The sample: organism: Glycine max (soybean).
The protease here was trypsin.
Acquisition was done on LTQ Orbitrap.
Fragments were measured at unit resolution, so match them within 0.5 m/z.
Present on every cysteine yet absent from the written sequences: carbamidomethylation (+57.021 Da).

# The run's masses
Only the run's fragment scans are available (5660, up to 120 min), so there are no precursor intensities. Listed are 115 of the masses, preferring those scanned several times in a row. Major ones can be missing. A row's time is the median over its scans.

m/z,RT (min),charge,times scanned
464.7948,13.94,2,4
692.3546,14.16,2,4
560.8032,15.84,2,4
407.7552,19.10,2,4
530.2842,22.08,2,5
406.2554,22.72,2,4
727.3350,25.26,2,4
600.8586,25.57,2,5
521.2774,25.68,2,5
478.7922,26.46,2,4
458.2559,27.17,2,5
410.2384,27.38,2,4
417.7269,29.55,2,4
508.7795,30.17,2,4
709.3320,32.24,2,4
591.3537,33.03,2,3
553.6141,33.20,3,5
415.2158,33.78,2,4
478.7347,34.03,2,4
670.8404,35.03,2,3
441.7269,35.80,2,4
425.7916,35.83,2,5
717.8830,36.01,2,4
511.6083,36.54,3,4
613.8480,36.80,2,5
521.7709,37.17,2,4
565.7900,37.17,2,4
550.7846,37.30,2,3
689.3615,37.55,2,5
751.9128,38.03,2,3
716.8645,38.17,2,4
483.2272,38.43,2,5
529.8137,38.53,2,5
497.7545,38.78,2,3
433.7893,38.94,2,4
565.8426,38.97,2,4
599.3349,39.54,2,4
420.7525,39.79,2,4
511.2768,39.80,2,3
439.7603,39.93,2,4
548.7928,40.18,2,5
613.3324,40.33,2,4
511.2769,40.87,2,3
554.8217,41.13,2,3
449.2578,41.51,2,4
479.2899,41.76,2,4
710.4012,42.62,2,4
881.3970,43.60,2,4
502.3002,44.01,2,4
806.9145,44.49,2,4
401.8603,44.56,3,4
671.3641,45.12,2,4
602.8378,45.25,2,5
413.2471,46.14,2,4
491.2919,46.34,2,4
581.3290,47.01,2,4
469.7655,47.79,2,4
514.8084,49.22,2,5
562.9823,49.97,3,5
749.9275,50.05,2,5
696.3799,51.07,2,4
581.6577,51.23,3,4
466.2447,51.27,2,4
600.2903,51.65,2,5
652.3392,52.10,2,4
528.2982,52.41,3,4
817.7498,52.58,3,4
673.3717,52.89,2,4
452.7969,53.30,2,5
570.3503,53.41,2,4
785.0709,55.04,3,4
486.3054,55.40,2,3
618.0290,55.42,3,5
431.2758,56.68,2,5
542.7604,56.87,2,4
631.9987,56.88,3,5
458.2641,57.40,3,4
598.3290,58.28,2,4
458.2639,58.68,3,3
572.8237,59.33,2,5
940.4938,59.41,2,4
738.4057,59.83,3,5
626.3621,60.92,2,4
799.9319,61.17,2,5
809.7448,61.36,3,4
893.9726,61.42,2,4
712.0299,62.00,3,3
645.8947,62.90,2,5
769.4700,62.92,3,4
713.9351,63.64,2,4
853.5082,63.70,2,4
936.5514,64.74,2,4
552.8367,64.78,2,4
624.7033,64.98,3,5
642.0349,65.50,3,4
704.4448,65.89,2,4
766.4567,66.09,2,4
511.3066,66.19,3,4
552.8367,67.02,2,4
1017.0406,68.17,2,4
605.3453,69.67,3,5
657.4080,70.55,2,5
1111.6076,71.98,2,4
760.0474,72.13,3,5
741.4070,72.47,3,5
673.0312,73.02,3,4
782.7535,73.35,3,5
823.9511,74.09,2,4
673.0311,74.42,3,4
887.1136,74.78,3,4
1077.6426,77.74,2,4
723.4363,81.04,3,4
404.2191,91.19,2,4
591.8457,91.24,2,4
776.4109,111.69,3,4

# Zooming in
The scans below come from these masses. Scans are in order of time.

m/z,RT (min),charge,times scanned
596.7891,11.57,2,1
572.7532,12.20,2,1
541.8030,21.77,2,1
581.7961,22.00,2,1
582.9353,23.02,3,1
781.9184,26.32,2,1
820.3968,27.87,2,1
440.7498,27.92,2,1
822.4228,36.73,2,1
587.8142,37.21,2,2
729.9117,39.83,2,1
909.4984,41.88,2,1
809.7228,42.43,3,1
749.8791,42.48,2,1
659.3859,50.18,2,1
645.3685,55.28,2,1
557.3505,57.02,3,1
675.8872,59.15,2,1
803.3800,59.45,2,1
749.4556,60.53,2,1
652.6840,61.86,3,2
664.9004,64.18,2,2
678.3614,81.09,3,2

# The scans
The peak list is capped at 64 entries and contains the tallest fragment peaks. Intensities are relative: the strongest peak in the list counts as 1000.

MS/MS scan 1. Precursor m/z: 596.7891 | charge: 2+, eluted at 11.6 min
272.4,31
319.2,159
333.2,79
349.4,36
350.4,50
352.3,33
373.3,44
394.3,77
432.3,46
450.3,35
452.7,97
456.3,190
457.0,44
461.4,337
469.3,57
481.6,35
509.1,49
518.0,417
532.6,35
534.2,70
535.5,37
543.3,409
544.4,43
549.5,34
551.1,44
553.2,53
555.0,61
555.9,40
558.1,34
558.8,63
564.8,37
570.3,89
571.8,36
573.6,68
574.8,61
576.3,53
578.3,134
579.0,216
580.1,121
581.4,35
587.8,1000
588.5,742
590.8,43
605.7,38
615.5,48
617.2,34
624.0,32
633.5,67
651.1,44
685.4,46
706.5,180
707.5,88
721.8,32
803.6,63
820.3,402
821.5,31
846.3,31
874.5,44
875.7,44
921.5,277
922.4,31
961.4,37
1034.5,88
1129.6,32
Marked peaks: 319.2 y3 +SGR, 456.3 y4 +H, 543.3 y5 +S, 706.5 y6 +Y, 820.3 y7 +N, 921.5 y8 +T, 461.4 y8^2, 1034.5 y9 +L, 518.0 y9^2, 373.3 b4, 874.5 b8, 961.4 b9 +S, 469.3 b5-H2O, 587.8 prec-H2O^2, 544.4 y5 isotope, 707.5 y6 isotope, 821.5 y7 isotope, 922.4 y8 isotope
Candidate peptides: {"SALTNYSHSGR": 0.99}

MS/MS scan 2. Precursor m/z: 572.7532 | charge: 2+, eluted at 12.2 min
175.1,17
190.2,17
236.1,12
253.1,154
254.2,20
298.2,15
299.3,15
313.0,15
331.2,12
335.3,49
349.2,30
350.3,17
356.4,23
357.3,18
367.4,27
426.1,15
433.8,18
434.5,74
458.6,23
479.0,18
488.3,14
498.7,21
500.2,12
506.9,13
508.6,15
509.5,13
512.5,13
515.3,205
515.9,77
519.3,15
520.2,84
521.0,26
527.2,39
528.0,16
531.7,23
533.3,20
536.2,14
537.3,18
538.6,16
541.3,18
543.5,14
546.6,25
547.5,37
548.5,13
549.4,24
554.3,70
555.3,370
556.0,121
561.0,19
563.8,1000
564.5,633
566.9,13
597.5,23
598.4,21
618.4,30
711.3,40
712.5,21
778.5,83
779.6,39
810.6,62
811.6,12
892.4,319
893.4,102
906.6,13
Marked peaks: 335.3 y2 +CR, 434.5 y3 +V, 547.5 y4 +L, 618.4 y5 +A, 778.5 y6 +C, 892.4 y7 +N, 515.3 y8^2 +H, 253.1 b2 +DH, 367.4 b3 +N, 527.2 b4 +C, 711.3 b6 +AL, 810.6 b7 +V, 349.2 b3-H2O, 563.8 prec-H2O^2, 528.0 b4 isotope, 548.5 y4 isotope, 779.6 y6 isotope, 811.6 b7 isotope, 893.4 y7 isotope
Candidate peptides: {"DHNCALVCR": 0.99}

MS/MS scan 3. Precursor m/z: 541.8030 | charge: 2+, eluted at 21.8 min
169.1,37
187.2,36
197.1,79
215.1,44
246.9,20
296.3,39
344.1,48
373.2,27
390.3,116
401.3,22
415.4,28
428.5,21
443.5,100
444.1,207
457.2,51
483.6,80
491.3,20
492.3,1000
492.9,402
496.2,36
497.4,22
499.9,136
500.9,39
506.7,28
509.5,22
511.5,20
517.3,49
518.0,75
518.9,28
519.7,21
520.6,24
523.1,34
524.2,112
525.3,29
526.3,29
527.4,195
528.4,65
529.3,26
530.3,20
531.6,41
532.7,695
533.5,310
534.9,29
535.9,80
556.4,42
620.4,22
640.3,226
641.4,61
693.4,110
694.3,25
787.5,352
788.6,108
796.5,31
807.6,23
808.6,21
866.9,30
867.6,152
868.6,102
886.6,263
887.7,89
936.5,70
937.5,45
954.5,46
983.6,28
Marked peaks: 390.3 y3 +NEK, 527.4 y4 +H, 640.3 y5 +I, 787.5 y6 +F, 886.6 y7 +V, 444.1 y7^2, 983.6 y8 +P, 492.3 y8^2, 197.1 b2 +VP, 296.3 b3 +V, 443.5 b4 +F, 556.4 b5 +I, 693.4 b6 +H, 807.6 b7 +N, 936.5 b8 +E, 373.2 y3-NH3, 483.6 y8-H2O^2, 169.1 a2, 415.4 a4, 532.7 prec-H2O^2, 528.4 y4 isotope, 641.4 y5 isotope, 694.3 b6 isotope, 788.6 y6 isotope, 887.7 y7 isotope, 937.5 b8 isotope
Candidate peptides: {"VPVFIHNEK": 0.90}

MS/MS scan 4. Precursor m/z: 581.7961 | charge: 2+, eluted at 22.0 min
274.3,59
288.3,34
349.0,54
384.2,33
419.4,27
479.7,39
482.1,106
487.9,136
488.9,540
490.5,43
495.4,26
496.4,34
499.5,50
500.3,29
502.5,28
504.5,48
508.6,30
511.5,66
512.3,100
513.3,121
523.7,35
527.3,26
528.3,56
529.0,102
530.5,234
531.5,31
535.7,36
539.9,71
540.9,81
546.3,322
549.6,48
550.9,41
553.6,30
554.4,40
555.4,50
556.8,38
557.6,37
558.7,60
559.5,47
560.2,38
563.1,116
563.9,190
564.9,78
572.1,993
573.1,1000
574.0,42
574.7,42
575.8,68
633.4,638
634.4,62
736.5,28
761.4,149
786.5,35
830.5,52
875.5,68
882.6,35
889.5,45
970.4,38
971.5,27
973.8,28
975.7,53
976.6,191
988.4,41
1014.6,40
Marked peaks: 274.3 y2 +VR, 633.4 y5 +PDF, 761.4 y6 +Q, 875.5 y7 +N, 976.6 y8 +T, 488.9 y8^2, 288.3 b3 +SVT, 530.5 b5 +NQ, 889.5 b8 +PDF, 384.2 b4-H2O, 512.3 b5-H2O, 513.3 b5-NH3, 573.1 prec-H2O^2, 531.5 b5 isotope, 634.4 y5 isotope
Candidate peptides: {"SVTNQPDFVR": 0.99}

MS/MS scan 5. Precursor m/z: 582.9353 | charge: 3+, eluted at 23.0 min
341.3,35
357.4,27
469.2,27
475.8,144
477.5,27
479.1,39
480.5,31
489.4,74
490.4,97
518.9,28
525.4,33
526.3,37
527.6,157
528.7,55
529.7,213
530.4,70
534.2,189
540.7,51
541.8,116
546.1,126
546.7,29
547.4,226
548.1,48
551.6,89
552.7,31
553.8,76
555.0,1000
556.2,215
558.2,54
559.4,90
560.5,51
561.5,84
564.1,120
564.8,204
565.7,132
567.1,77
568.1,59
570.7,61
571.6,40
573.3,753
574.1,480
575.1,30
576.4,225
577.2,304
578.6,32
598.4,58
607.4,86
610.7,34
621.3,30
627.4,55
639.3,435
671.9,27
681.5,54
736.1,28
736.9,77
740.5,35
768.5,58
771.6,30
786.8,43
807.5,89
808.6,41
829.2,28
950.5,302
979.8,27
Marked peaks: 534.2 y4, 555.0 y9^2, 469.2 b4, 526.3 b5 +G, 639.3 b6 +I, 490.4 b9^2 +PNE, 607.4 b11^2 +SF, 671.9 b12^2 +E, 786.8 b14^2 +ET, 621.3 b6-H2O, 577.2 prec-H2O^3
Candidate peptides: {"HTETGIPNESFEETR": 0.99}

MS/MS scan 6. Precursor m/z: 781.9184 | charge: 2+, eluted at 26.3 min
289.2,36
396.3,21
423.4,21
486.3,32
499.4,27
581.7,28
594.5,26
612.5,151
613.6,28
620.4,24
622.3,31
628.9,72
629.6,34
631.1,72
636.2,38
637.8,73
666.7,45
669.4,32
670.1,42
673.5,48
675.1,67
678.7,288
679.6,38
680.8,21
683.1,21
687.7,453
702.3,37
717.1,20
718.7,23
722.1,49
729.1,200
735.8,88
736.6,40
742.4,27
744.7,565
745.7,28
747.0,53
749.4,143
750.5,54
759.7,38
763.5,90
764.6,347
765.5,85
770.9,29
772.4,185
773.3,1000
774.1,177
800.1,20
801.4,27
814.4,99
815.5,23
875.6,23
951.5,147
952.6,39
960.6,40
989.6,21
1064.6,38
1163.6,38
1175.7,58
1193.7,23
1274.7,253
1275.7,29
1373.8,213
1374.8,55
Marked peaks: 289.2 y3 +VNG, 814.4 y9, 951.5 y10 +H, 1064.6 y11 +L, 1163.6 y12 +V, 499.4 b5, 612.5 b6 +L, 749.4 b7 +H, 960.6 b9 +PN, 1175.7 b12 +GGT, 1274.7 b13 +V, 1373.8 b14 +V, 687.7 b14^2, 744.7 b15^2 +N, 594.5 b6-H2O, 989.6 a10, 773.3 prec-H2O^2, 613.6 b6 isotope, 750.5 b7 isotope, 815.5 y9 isotope, 952.6 y10 isotope, 1275.7 b13 isotope, 1374.8 b14 isotope
Candidate peptides: {"ITGQVLHPNGGTVVNG": 0.99}

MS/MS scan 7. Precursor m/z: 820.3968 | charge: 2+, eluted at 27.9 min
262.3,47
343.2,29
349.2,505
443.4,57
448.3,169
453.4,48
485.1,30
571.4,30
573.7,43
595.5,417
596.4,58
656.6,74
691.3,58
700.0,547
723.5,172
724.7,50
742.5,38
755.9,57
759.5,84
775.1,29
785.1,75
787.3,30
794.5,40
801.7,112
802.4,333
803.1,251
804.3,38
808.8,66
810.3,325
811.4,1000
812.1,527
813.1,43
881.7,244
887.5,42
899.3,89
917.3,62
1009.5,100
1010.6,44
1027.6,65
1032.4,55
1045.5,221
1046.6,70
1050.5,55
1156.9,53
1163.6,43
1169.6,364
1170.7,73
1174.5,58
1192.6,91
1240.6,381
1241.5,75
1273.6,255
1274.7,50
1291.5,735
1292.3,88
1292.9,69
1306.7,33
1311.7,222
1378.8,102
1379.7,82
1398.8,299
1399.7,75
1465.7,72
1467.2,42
Marked peaks: 262.3 y2 +SR, 349.2 y3 +S, 448.3 y4 +V, 595.5 y5 +F, 723.5 y6 +Q, 810.3 y7 +S, 881.7 y8 +A, 1009.5 y9 +Q, 1169.6 y10 +C, 1240.6 y11 +A, 1311.7 y12 +A, 656.6 y12^2, 1398.8 y13 +S, 700.0 y13^2, 759.5 b7, 917.3 b9 +AS, 1045.5 b10 +Q, 1192.6 b11 +F, 1291.5 b12 +V, 1378.8 b13 +S, 1465.7 b14 +S, 453.4 b5-H2O, 742.5 b7-NH3, 899.3 b9-H2O, 1027.6 b10-H2O, 1174.5 b11-H2O, 1273.6 b12-H2O, 443.4 a5, 811.4 prec-H2O^2, 596.4 y5 isotope, 724.7 y6 isotope, 1010.6 y9 isotope, 1046.6 b10 isotope, 1170.7 y10 isotope, 1241.5 y11 isotope, 1379.7 b13 isotope, 1399.7 y13 isotope
Candidate peptides: {"LQSAACQASQFVSSR": 0.99}

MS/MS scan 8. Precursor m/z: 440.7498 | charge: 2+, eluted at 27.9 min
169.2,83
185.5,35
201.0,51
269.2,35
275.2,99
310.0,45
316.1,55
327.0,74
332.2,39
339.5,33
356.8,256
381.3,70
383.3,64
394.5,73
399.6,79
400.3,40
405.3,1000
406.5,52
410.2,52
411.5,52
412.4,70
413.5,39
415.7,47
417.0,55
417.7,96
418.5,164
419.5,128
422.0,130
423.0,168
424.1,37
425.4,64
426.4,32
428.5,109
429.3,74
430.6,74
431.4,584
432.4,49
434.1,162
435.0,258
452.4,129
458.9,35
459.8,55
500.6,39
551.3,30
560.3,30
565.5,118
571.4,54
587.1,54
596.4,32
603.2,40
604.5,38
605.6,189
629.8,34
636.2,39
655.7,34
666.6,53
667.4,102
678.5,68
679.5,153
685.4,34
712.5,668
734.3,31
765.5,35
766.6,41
Marked peaks: 381.3 y3 +AYK, 452.4 y4 +A, 565.5 y5 +I, 712.5 y6 +F, 356.8 y6^2, 405.3 y7^2 +P, 169.2 b2 +AP, 429.3 b4 +FI, 571.4 b6 +AA, 431.4 prec-H2O^2
Candidate peptides: {"APFIAAYK": 0.99}

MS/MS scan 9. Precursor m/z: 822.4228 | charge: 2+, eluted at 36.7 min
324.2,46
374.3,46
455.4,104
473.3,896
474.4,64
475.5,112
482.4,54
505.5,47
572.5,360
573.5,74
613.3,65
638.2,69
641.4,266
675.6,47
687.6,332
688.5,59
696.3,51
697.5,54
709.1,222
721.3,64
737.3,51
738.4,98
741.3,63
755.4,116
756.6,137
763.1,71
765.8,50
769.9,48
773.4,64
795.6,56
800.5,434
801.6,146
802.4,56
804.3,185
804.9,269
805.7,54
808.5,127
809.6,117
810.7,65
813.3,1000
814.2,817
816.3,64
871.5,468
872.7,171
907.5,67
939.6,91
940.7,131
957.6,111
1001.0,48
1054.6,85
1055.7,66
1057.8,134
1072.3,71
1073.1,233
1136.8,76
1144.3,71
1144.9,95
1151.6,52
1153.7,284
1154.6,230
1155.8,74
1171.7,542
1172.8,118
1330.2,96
Marked peaks: 473.3 y5, 572.5 y6 +V, 687.6 y7 +D, 800.5 y8 +L, 871.5 y9 +A, 1057.8 y10 +W, 1144.9 y11 +S, 709.1 y14^2 +SGQ, 773.4 b7, 957.6 b9 +AL, 1171.7 b11 +DV, 455.4 y5-H2O, 482.4 b5-H2O, 755.4 b7-H2O, 756.6 b7-NH3, 939.6 b9-H2O, 940.7 b9-NH3, 1054.6 b10-H2O, 1153.7 b11-H2O, 813.3 prec-H2O^2, 474.4 y5 isotope, 573.5 y6 isotope, 688.5 y7 isotope, 801.6 y8 isotope, 1172.8 b11 isotope
Candidate peptides: {"LNSGQSWALDVPAGTK": 0.99}

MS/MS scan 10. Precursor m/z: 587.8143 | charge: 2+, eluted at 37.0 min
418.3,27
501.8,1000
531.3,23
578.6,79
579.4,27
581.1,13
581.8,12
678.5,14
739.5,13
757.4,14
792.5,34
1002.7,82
Marked peaks: 418.3 y3 +NER, 531.3 y4 +L, 792.5 y6 +NF, 1002.7 y8 +PI, 501.8 y8^2, 739.5 b7-H2O
Candidate peptides: {"TAPINFLNER": 0.99}

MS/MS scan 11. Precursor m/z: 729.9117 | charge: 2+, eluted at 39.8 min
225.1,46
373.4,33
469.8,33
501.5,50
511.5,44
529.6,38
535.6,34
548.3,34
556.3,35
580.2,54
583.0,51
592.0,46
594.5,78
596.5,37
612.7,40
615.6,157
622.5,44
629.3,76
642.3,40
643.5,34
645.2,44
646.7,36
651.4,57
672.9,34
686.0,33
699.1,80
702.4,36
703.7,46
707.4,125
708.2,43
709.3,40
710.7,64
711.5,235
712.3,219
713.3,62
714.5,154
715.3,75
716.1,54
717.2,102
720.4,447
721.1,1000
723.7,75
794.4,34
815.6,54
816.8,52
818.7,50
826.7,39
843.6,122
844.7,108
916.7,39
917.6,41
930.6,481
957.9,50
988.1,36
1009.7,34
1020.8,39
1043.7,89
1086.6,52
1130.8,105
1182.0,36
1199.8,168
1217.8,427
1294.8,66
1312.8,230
Marked peaks: 373.4 y3 +IIK, 501.5 y4 +Q, 615.6 y5 +N, 714.5 y6 +V, 843.6 y7 +E, 930.6 y8 +S, 1043.7 y9 +L, 1130.8 y10 +S, 1217.8 y11 +S, 1086.6 b10, 1199.8 b11 +I, 1312.8 b12 +I, 225.1 b2-NH3, 511.5 b5-H2O, 1294.8 b12-H2O, 721.1 prec-H2O^2, 715.3 y6 isotope
Candidate peptides: {"LQSSLSEVNQIIK": 0.99}

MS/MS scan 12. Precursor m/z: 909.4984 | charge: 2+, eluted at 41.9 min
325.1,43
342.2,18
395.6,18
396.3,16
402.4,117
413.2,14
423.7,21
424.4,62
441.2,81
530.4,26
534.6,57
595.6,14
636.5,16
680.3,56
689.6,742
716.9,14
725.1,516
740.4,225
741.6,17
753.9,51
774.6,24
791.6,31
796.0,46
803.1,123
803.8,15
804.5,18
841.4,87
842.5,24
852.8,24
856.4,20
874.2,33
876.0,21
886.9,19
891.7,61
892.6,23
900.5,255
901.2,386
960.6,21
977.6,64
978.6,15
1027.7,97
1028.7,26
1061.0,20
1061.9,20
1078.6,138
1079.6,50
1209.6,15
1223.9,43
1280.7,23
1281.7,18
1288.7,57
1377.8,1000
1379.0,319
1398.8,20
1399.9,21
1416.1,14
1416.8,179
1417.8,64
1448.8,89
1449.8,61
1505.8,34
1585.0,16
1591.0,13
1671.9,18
Marked peaks: 402.4 y4, 530.4 y5 +Q, 740.4 y7 +PI, 841.4 y8 +T, 1027.7 y9 +W, 1223.9 y11 +PV, 1280.7 y12 +G, 1377.8 y13 +P, 689.6 y13^2, 1448.8 y14 +A, 725.1 y14^2, 803.1 y16^2 +GV, 441.2 b5, 791.6 b9, 977.6 b10 +W, 1078.6 b11 +T, 1288.7 b13 +PI, 1416.8 b14 +Q, 1671.9 b17 +PAS, 424.4 b5-NH3, 960.6 b10-NH3, 1398.8 b14-H2O, 1399.9 b14-NH3, 900.5 prec-H2O^2, 741.6 y7 isotope, 842.5 y8 isotope, 978.6 b10 isotope, 1028.7 y9 isotope, 1079.6 b11 isotope, 1281.7 y12 isotope, 1379.0 y13 isotope, 1417.8 b14 isotope, 1449.8 y14 isotope
Candidate peptides: {"VNGVAPGPVWTPIQPASK": 0.99}

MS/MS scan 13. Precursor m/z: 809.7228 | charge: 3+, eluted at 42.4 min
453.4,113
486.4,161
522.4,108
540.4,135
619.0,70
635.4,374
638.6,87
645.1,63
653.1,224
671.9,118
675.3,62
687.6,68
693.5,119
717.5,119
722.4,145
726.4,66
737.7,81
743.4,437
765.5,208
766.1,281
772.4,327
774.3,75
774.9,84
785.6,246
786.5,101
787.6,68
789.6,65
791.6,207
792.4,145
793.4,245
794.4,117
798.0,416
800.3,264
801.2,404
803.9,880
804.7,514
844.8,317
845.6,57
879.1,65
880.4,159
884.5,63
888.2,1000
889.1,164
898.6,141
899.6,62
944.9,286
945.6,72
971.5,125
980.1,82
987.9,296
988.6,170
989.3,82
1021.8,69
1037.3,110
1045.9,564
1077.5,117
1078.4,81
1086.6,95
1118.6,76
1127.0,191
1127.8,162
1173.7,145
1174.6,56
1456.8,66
Marked peaks: 638.6 y5, 785.6 y6 +F, 884.5 y7 +V, 971.5 y8 +S, 486.4 y8^2, 1086.6 y9 +D, 1173.7 y10 +S, 765.5 y14^2, 844.8 y16^2 +AS, 888.2 y17^2 +S, 944.9 y18^2 +I, 987.9 y19^2 +S, 1045.9 y20^2 +D, 743.4 y21^3 +H, 453.4 b4, 898.6 b9, 1456.8 b15, 1077.5 b21^2, 1127.0 b22^2 +V, 879.1 y17-H2O^2, 722.4 b7-H2O, 793.4 b8-H2O, 880.4 b9-H2O, 619.0 b13-H2O^2, 653.1 b6 or y19-H2O^3, 772.4 b16^2 or y22^3, 803.9 prec-H2O^3, 786.5 y6 isotope, 794.4 b8-H2O isotope, 899.6 b9 isotope, 1174.6 y10 isotope
Candidate peptides: {"(ac)-ASHDSISASPTSASDSVFNHLVR": 0.99}

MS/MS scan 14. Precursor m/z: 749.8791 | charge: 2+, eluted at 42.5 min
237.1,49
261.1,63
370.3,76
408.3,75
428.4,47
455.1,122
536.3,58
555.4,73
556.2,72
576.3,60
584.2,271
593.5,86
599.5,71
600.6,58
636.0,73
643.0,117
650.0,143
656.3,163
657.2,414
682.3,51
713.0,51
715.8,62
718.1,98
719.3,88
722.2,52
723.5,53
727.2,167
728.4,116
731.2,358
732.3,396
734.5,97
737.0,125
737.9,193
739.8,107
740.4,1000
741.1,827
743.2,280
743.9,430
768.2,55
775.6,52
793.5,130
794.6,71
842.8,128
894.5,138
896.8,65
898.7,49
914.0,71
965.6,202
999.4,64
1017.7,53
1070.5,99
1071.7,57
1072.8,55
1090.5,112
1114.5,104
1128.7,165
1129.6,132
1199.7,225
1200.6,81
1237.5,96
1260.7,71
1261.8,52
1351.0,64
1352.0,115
Marked peaks: 261.1 y2 +NK, 408.3 y3 +F, 555.4 y4 +F, 656.3 y5 +T, 793.5 y6 +H, 894.5 y7 +T, 965.6 y8 +A, 1128.7 y9 +Y, 1199.7 y10 +A, 657.2 y11^2 +L, 370.3 b4, 1090.5 b10, 1237.5 b11 +F, 775.6 y6-H2O, 576.3 a6, 740.4 prec-H2O^2, 794.6 y6 isotope, 1129.6 y9 isotope, 1200.6 y10 isotope
Candidate peptides: {"NALAYATHTFFNK at M+1": 0.99}

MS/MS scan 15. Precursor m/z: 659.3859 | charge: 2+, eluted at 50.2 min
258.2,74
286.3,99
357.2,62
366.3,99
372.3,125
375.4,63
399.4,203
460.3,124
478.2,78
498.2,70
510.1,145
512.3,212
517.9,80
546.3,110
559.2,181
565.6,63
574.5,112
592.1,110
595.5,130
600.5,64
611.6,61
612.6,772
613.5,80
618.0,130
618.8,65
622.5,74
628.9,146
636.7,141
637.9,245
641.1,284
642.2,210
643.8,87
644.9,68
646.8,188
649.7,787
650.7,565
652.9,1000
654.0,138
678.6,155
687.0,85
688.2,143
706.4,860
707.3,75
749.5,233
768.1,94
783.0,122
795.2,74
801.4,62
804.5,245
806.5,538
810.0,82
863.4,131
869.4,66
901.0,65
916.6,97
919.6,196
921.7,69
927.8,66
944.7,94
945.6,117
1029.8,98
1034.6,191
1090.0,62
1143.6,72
Marked peaks: 612.6 y5, 749.5 y6 +H, 375.4 y6^2, 806.5 y7 +G, 919.6 y8 +L, 460.3 y8^2, 1034.6 y9 +D, 517.9 y9^2, 574.5 y10^2 +L, 512.3 b5, 706.4 b7 +GH, 916.6 b9 +PL, 1143.6 b11 +LN, 498.2 y4-NH3, 595.5 y5-NH3, 613.5 y5 isotope, 707.3 b7 isotope
Candidate peptides: {"GLLDLGHPLLNR": 0.99}

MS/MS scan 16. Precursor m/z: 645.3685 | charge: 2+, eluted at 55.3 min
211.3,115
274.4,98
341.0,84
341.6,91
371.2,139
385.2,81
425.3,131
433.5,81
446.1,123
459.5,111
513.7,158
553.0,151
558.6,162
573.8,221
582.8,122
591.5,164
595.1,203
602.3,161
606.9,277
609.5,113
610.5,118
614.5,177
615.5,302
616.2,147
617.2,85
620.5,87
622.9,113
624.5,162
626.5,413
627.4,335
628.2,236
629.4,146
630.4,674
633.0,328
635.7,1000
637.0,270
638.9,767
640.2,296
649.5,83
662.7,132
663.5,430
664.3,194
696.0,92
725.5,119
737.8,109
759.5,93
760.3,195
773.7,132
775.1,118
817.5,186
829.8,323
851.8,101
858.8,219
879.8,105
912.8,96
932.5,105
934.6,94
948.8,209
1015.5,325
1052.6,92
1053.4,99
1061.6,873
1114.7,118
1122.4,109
Marked peaks: 274.4 y2 +VR, 663.5 y5 +FLE, 948.8 y8 +GDL, 1061.6 y9 +I, 626.5 b6, 1015.5 b9 +FLE, 1114.7 b10 +V, 211.3 b2-NH3, 609.5 b6-NH3, 635.7 prec-H2O^2
Candidate peptides: {"VQIGDLFLEVR at M+1": 0.99}

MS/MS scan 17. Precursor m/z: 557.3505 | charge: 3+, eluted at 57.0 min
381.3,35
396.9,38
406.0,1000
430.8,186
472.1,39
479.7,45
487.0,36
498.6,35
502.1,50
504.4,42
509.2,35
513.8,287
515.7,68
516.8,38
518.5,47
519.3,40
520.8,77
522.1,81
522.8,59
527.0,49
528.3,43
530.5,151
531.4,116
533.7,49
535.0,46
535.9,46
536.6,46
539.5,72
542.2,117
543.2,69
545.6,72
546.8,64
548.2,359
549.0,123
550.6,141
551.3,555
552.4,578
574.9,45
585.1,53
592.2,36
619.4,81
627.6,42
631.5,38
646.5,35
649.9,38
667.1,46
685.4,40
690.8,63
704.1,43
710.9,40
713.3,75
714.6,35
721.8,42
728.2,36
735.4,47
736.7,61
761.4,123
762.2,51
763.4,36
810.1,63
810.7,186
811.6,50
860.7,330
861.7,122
Marked peaks: none made
Candidate peptides: no confident match

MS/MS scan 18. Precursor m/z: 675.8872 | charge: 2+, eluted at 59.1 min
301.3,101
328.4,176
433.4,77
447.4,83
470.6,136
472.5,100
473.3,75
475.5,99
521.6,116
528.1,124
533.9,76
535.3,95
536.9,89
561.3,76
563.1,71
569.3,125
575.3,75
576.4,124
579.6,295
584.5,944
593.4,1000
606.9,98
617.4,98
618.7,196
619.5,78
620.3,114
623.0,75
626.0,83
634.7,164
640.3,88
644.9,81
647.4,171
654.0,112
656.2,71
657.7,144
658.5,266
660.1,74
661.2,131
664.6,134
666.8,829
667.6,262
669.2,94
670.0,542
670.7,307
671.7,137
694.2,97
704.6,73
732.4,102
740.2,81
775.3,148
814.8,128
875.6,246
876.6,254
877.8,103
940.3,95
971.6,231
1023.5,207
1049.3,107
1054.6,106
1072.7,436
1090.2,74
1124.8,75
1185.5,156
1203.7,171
Marked peaks: 576.4 y5, 704.6 y6 +K, 876.6 y8 +GD, 1023.5 y9 +F, 328.4 b3 +TLL, 475.5 b4 +F, 647.4 b6 +GD, 775.3 b7 +K, 971.6 b9 +PV, 1072.7 b10 +T, 593.4 b11^2 +I, 1054.6 b10-H2O, 447.4 a4, 666.8 prec-H2O^2, 877.8 y8 isotope
Candidate peptides: {"TLLFGDKPVTIF": 0.99}

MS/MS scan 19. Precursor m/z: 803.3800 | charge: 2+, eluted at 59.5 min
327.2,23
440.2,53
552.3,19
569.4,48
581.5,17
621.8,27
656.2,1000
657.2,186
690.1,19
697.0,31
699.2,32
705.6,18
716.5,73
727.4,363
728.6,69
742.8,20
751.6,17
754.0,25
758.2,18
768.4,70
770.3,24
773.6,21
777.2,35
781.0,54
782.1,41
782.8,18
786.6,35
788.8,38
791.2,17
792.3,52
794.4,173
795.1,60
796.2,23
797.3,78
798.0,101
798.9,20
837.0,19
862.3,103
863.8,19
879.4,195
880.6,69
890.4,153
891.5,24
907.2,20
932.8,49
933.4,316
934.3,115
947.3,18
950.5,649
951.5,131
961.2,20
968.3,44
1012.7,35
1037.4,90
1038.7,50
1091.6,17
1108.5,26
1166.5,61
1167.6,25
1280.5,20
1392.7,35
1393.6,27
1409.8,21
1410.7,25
Marked peaks: 656.2 y5, 727.4 y6 +A, 890.4 y7 +Y, 1037.4 y8 +F, 1166.5 y9 +E, 1392.7 y11 +LL, 697.0 y11^2, 327.2 b3 +NVL, 440.2 b4 +L, 569.4 b5 +E, 716.5 b6 +F, 879.4 b7 +Y, 950.5 b8 +A, 1393.6 b11 +PWC, 552.3 b5-NH3, 862.3 b7-NH3, 933.4 b8-NH3, 794.4 prec-H2O^2, 657.2 y5 isotope, 728.6 y6 isotope, 880.6 b7 isotope, 891.5 y7 isotope, 934.3 b8-NH3 isotope, 951.5 b8 isotope, 1167.6 y9 isotope
Candidate peptides: {"NVLLEFYAPWCGH": 0.99}

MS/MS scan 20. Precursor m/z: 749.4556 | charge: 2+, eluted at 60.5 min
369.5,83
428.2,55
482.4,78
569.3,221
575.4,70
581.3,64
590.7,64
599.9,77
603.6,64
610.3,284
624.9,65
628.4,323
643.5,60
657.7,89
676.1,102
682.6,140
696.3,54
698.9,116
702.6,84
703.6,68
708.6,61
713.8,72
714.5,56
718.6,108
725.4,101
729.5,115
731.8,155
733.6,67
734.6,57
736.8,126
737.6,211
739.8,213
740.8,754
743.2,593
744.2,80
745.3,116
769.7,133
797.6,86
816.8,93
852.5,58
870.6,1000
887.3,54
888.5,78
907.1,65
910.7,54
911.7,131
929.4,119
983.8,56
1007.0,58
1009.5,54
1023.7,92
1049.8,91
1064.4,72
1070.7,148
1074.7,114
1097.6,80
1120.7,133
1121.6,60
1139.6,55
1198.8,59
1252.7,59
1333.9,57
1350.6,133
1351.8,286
Marked peaks: 569.3 y5, 682.6 y6 +L, 769.7 y7 +S, 870.6 y8 +T, 983.8 y9 +I, 1070.7 y10 +S, 1198.8 y11 +Q, 599.9 y11^2, 428.2 b3 +WLQ, 628.4 b5 +SI, 729.5 b6 +T, 929.4 b8 +SL, 1139.6 b10 +PI, 1252.7 b11 +L, 1351.8 b12 +V, 610.3 b5-H2O, 1333.9 b12-H2O, 740.8 prec-H2O^2
Candidate peptides: {"WLQSITSLPILVK": 0.99}

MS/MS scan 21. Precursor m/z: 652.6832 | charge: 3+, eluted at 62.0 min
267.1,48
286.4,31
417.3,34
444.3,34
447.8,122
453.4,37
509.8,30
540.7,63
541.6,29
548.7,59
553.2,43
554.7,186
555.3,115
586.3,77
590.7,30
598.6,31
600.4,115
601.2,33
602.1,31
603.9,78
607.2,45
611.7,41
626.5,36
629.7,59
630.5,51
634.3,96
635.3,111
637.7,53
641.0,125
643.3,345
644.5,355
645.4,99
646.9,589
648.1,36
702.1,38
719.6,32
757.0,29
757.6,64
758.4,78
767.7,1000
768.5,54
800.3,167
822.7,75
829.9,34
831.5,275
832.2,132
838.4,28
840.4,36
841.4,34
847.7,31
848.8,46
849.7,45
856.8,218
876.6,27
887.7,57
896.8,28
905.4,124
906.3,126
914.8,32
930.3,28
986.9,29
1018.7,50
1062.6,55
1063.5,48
Marked peaks: none made
Candidate peptides: no peptide assigned

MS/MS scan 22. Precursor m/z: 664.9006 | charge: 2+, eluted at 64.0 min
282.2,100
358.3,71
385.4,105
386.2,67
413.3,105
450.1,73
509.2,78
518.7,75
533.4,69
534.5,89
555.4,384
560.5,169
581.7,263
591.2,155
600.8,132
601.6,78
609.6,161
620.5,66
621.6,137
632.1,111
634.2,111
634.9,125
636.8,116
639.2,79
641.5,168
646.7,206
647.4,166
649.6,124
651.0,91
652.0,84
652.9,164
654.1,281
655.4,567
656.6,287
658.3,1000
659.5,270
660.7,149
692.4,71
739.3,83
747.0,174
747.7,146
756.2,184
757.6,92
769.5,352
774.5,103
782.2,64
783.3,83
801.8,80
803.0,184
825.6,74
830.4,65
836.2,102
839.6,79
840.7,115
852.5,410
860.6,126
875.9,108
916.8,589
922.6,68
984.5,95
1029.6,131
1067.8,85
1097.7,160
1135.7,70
Marked peaks: 555.4 y5, 769.5 y7 +DV, 916.8 y8 +F, 1029.6 y9 +I, 413.3 b4, 560.5 b5 +F, 774.5 b7 +DV, 984.5 b9 +PI, 1097.7 b10 +L, 282.2 b3-H2O, 385.4 a4 or y7^2, 655.4 prec-H2O^2
Candidate peptides: {"VSLIFDVPILGR": 0.99}

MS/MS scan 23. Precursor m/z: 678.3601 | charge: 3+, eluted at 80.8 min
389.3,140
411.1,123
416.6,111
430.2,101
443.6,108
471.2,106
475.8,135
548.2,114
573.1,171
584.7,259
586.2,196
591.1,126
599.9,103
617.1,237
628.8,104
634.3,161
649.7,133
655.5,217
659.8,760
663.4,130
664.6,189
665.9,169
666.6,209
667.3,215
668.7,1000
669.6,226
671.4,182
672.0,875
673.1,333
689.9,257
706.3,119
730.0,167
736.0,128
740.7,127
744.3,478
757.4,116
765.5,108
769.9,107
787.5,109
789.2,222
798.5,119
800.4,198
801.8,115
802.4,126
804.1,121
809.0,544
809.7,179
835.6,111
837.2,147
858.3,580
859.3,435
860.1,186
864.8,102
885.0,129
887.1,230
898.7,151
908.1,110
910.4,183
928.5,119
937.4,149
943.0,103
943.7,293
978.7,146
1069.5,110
Marked peaks: 787.5 y8, 858.3 y9 +A, 617.1 y12^2 +EVF, 471.2 b4, 730.0 b14^2, 765.5 b15^2 +A, 809.0 b16^2 +S, 837.2 b17^2 +G, 887.1 b18^2 +V, 672.0 prec-H2O^3
Candidate peptides: {"DELLEAAGEVFANVASGVLK at M+1": 0.90}

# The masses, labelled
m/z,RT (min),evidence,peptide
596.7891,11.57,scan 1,SALTNYSHSGR
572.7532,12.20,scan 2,DHNCALVCR
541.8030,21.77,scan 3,VPVFIHNEK
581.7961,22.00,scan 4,SVTNQPDFVR
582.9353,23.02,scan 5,HTETGIPNESFEETR
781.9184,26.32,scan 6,ITGQVLHPNGGTVVNG
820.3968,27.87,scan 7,LQSAACQASQFVSSR
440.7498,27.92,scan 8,APFIAAYK
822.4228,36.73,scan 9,LNSGQSWALDVPAGTK
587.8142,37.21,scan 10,TAPINFLNER
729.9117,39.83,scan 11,LQSSLSEVNQIIK
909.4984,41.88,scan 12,VNGVAPGPVWTPIQPASK
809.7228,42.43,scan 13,(ac)-ASHDSISASPTSASDSVFNHLVR
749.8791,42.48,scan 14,NALAYATHTFFNK at M+1
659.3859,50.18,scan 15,GLLDLGHPLLNR
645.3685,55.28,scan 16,VQIGDLFLEVR at M+1
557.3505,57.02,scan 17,unlabelled
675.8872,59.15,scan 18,TLLFGDKPVTIF
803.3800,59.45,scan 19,NVLLEFYAPWCGH
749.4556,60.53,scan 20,WLQSITSLPILVK
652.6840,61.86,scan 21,unlabelled
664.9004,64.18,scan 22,VSLIFDVPILGR
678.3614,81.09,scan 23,DELLEAAGEVFANVASGVLK at M+1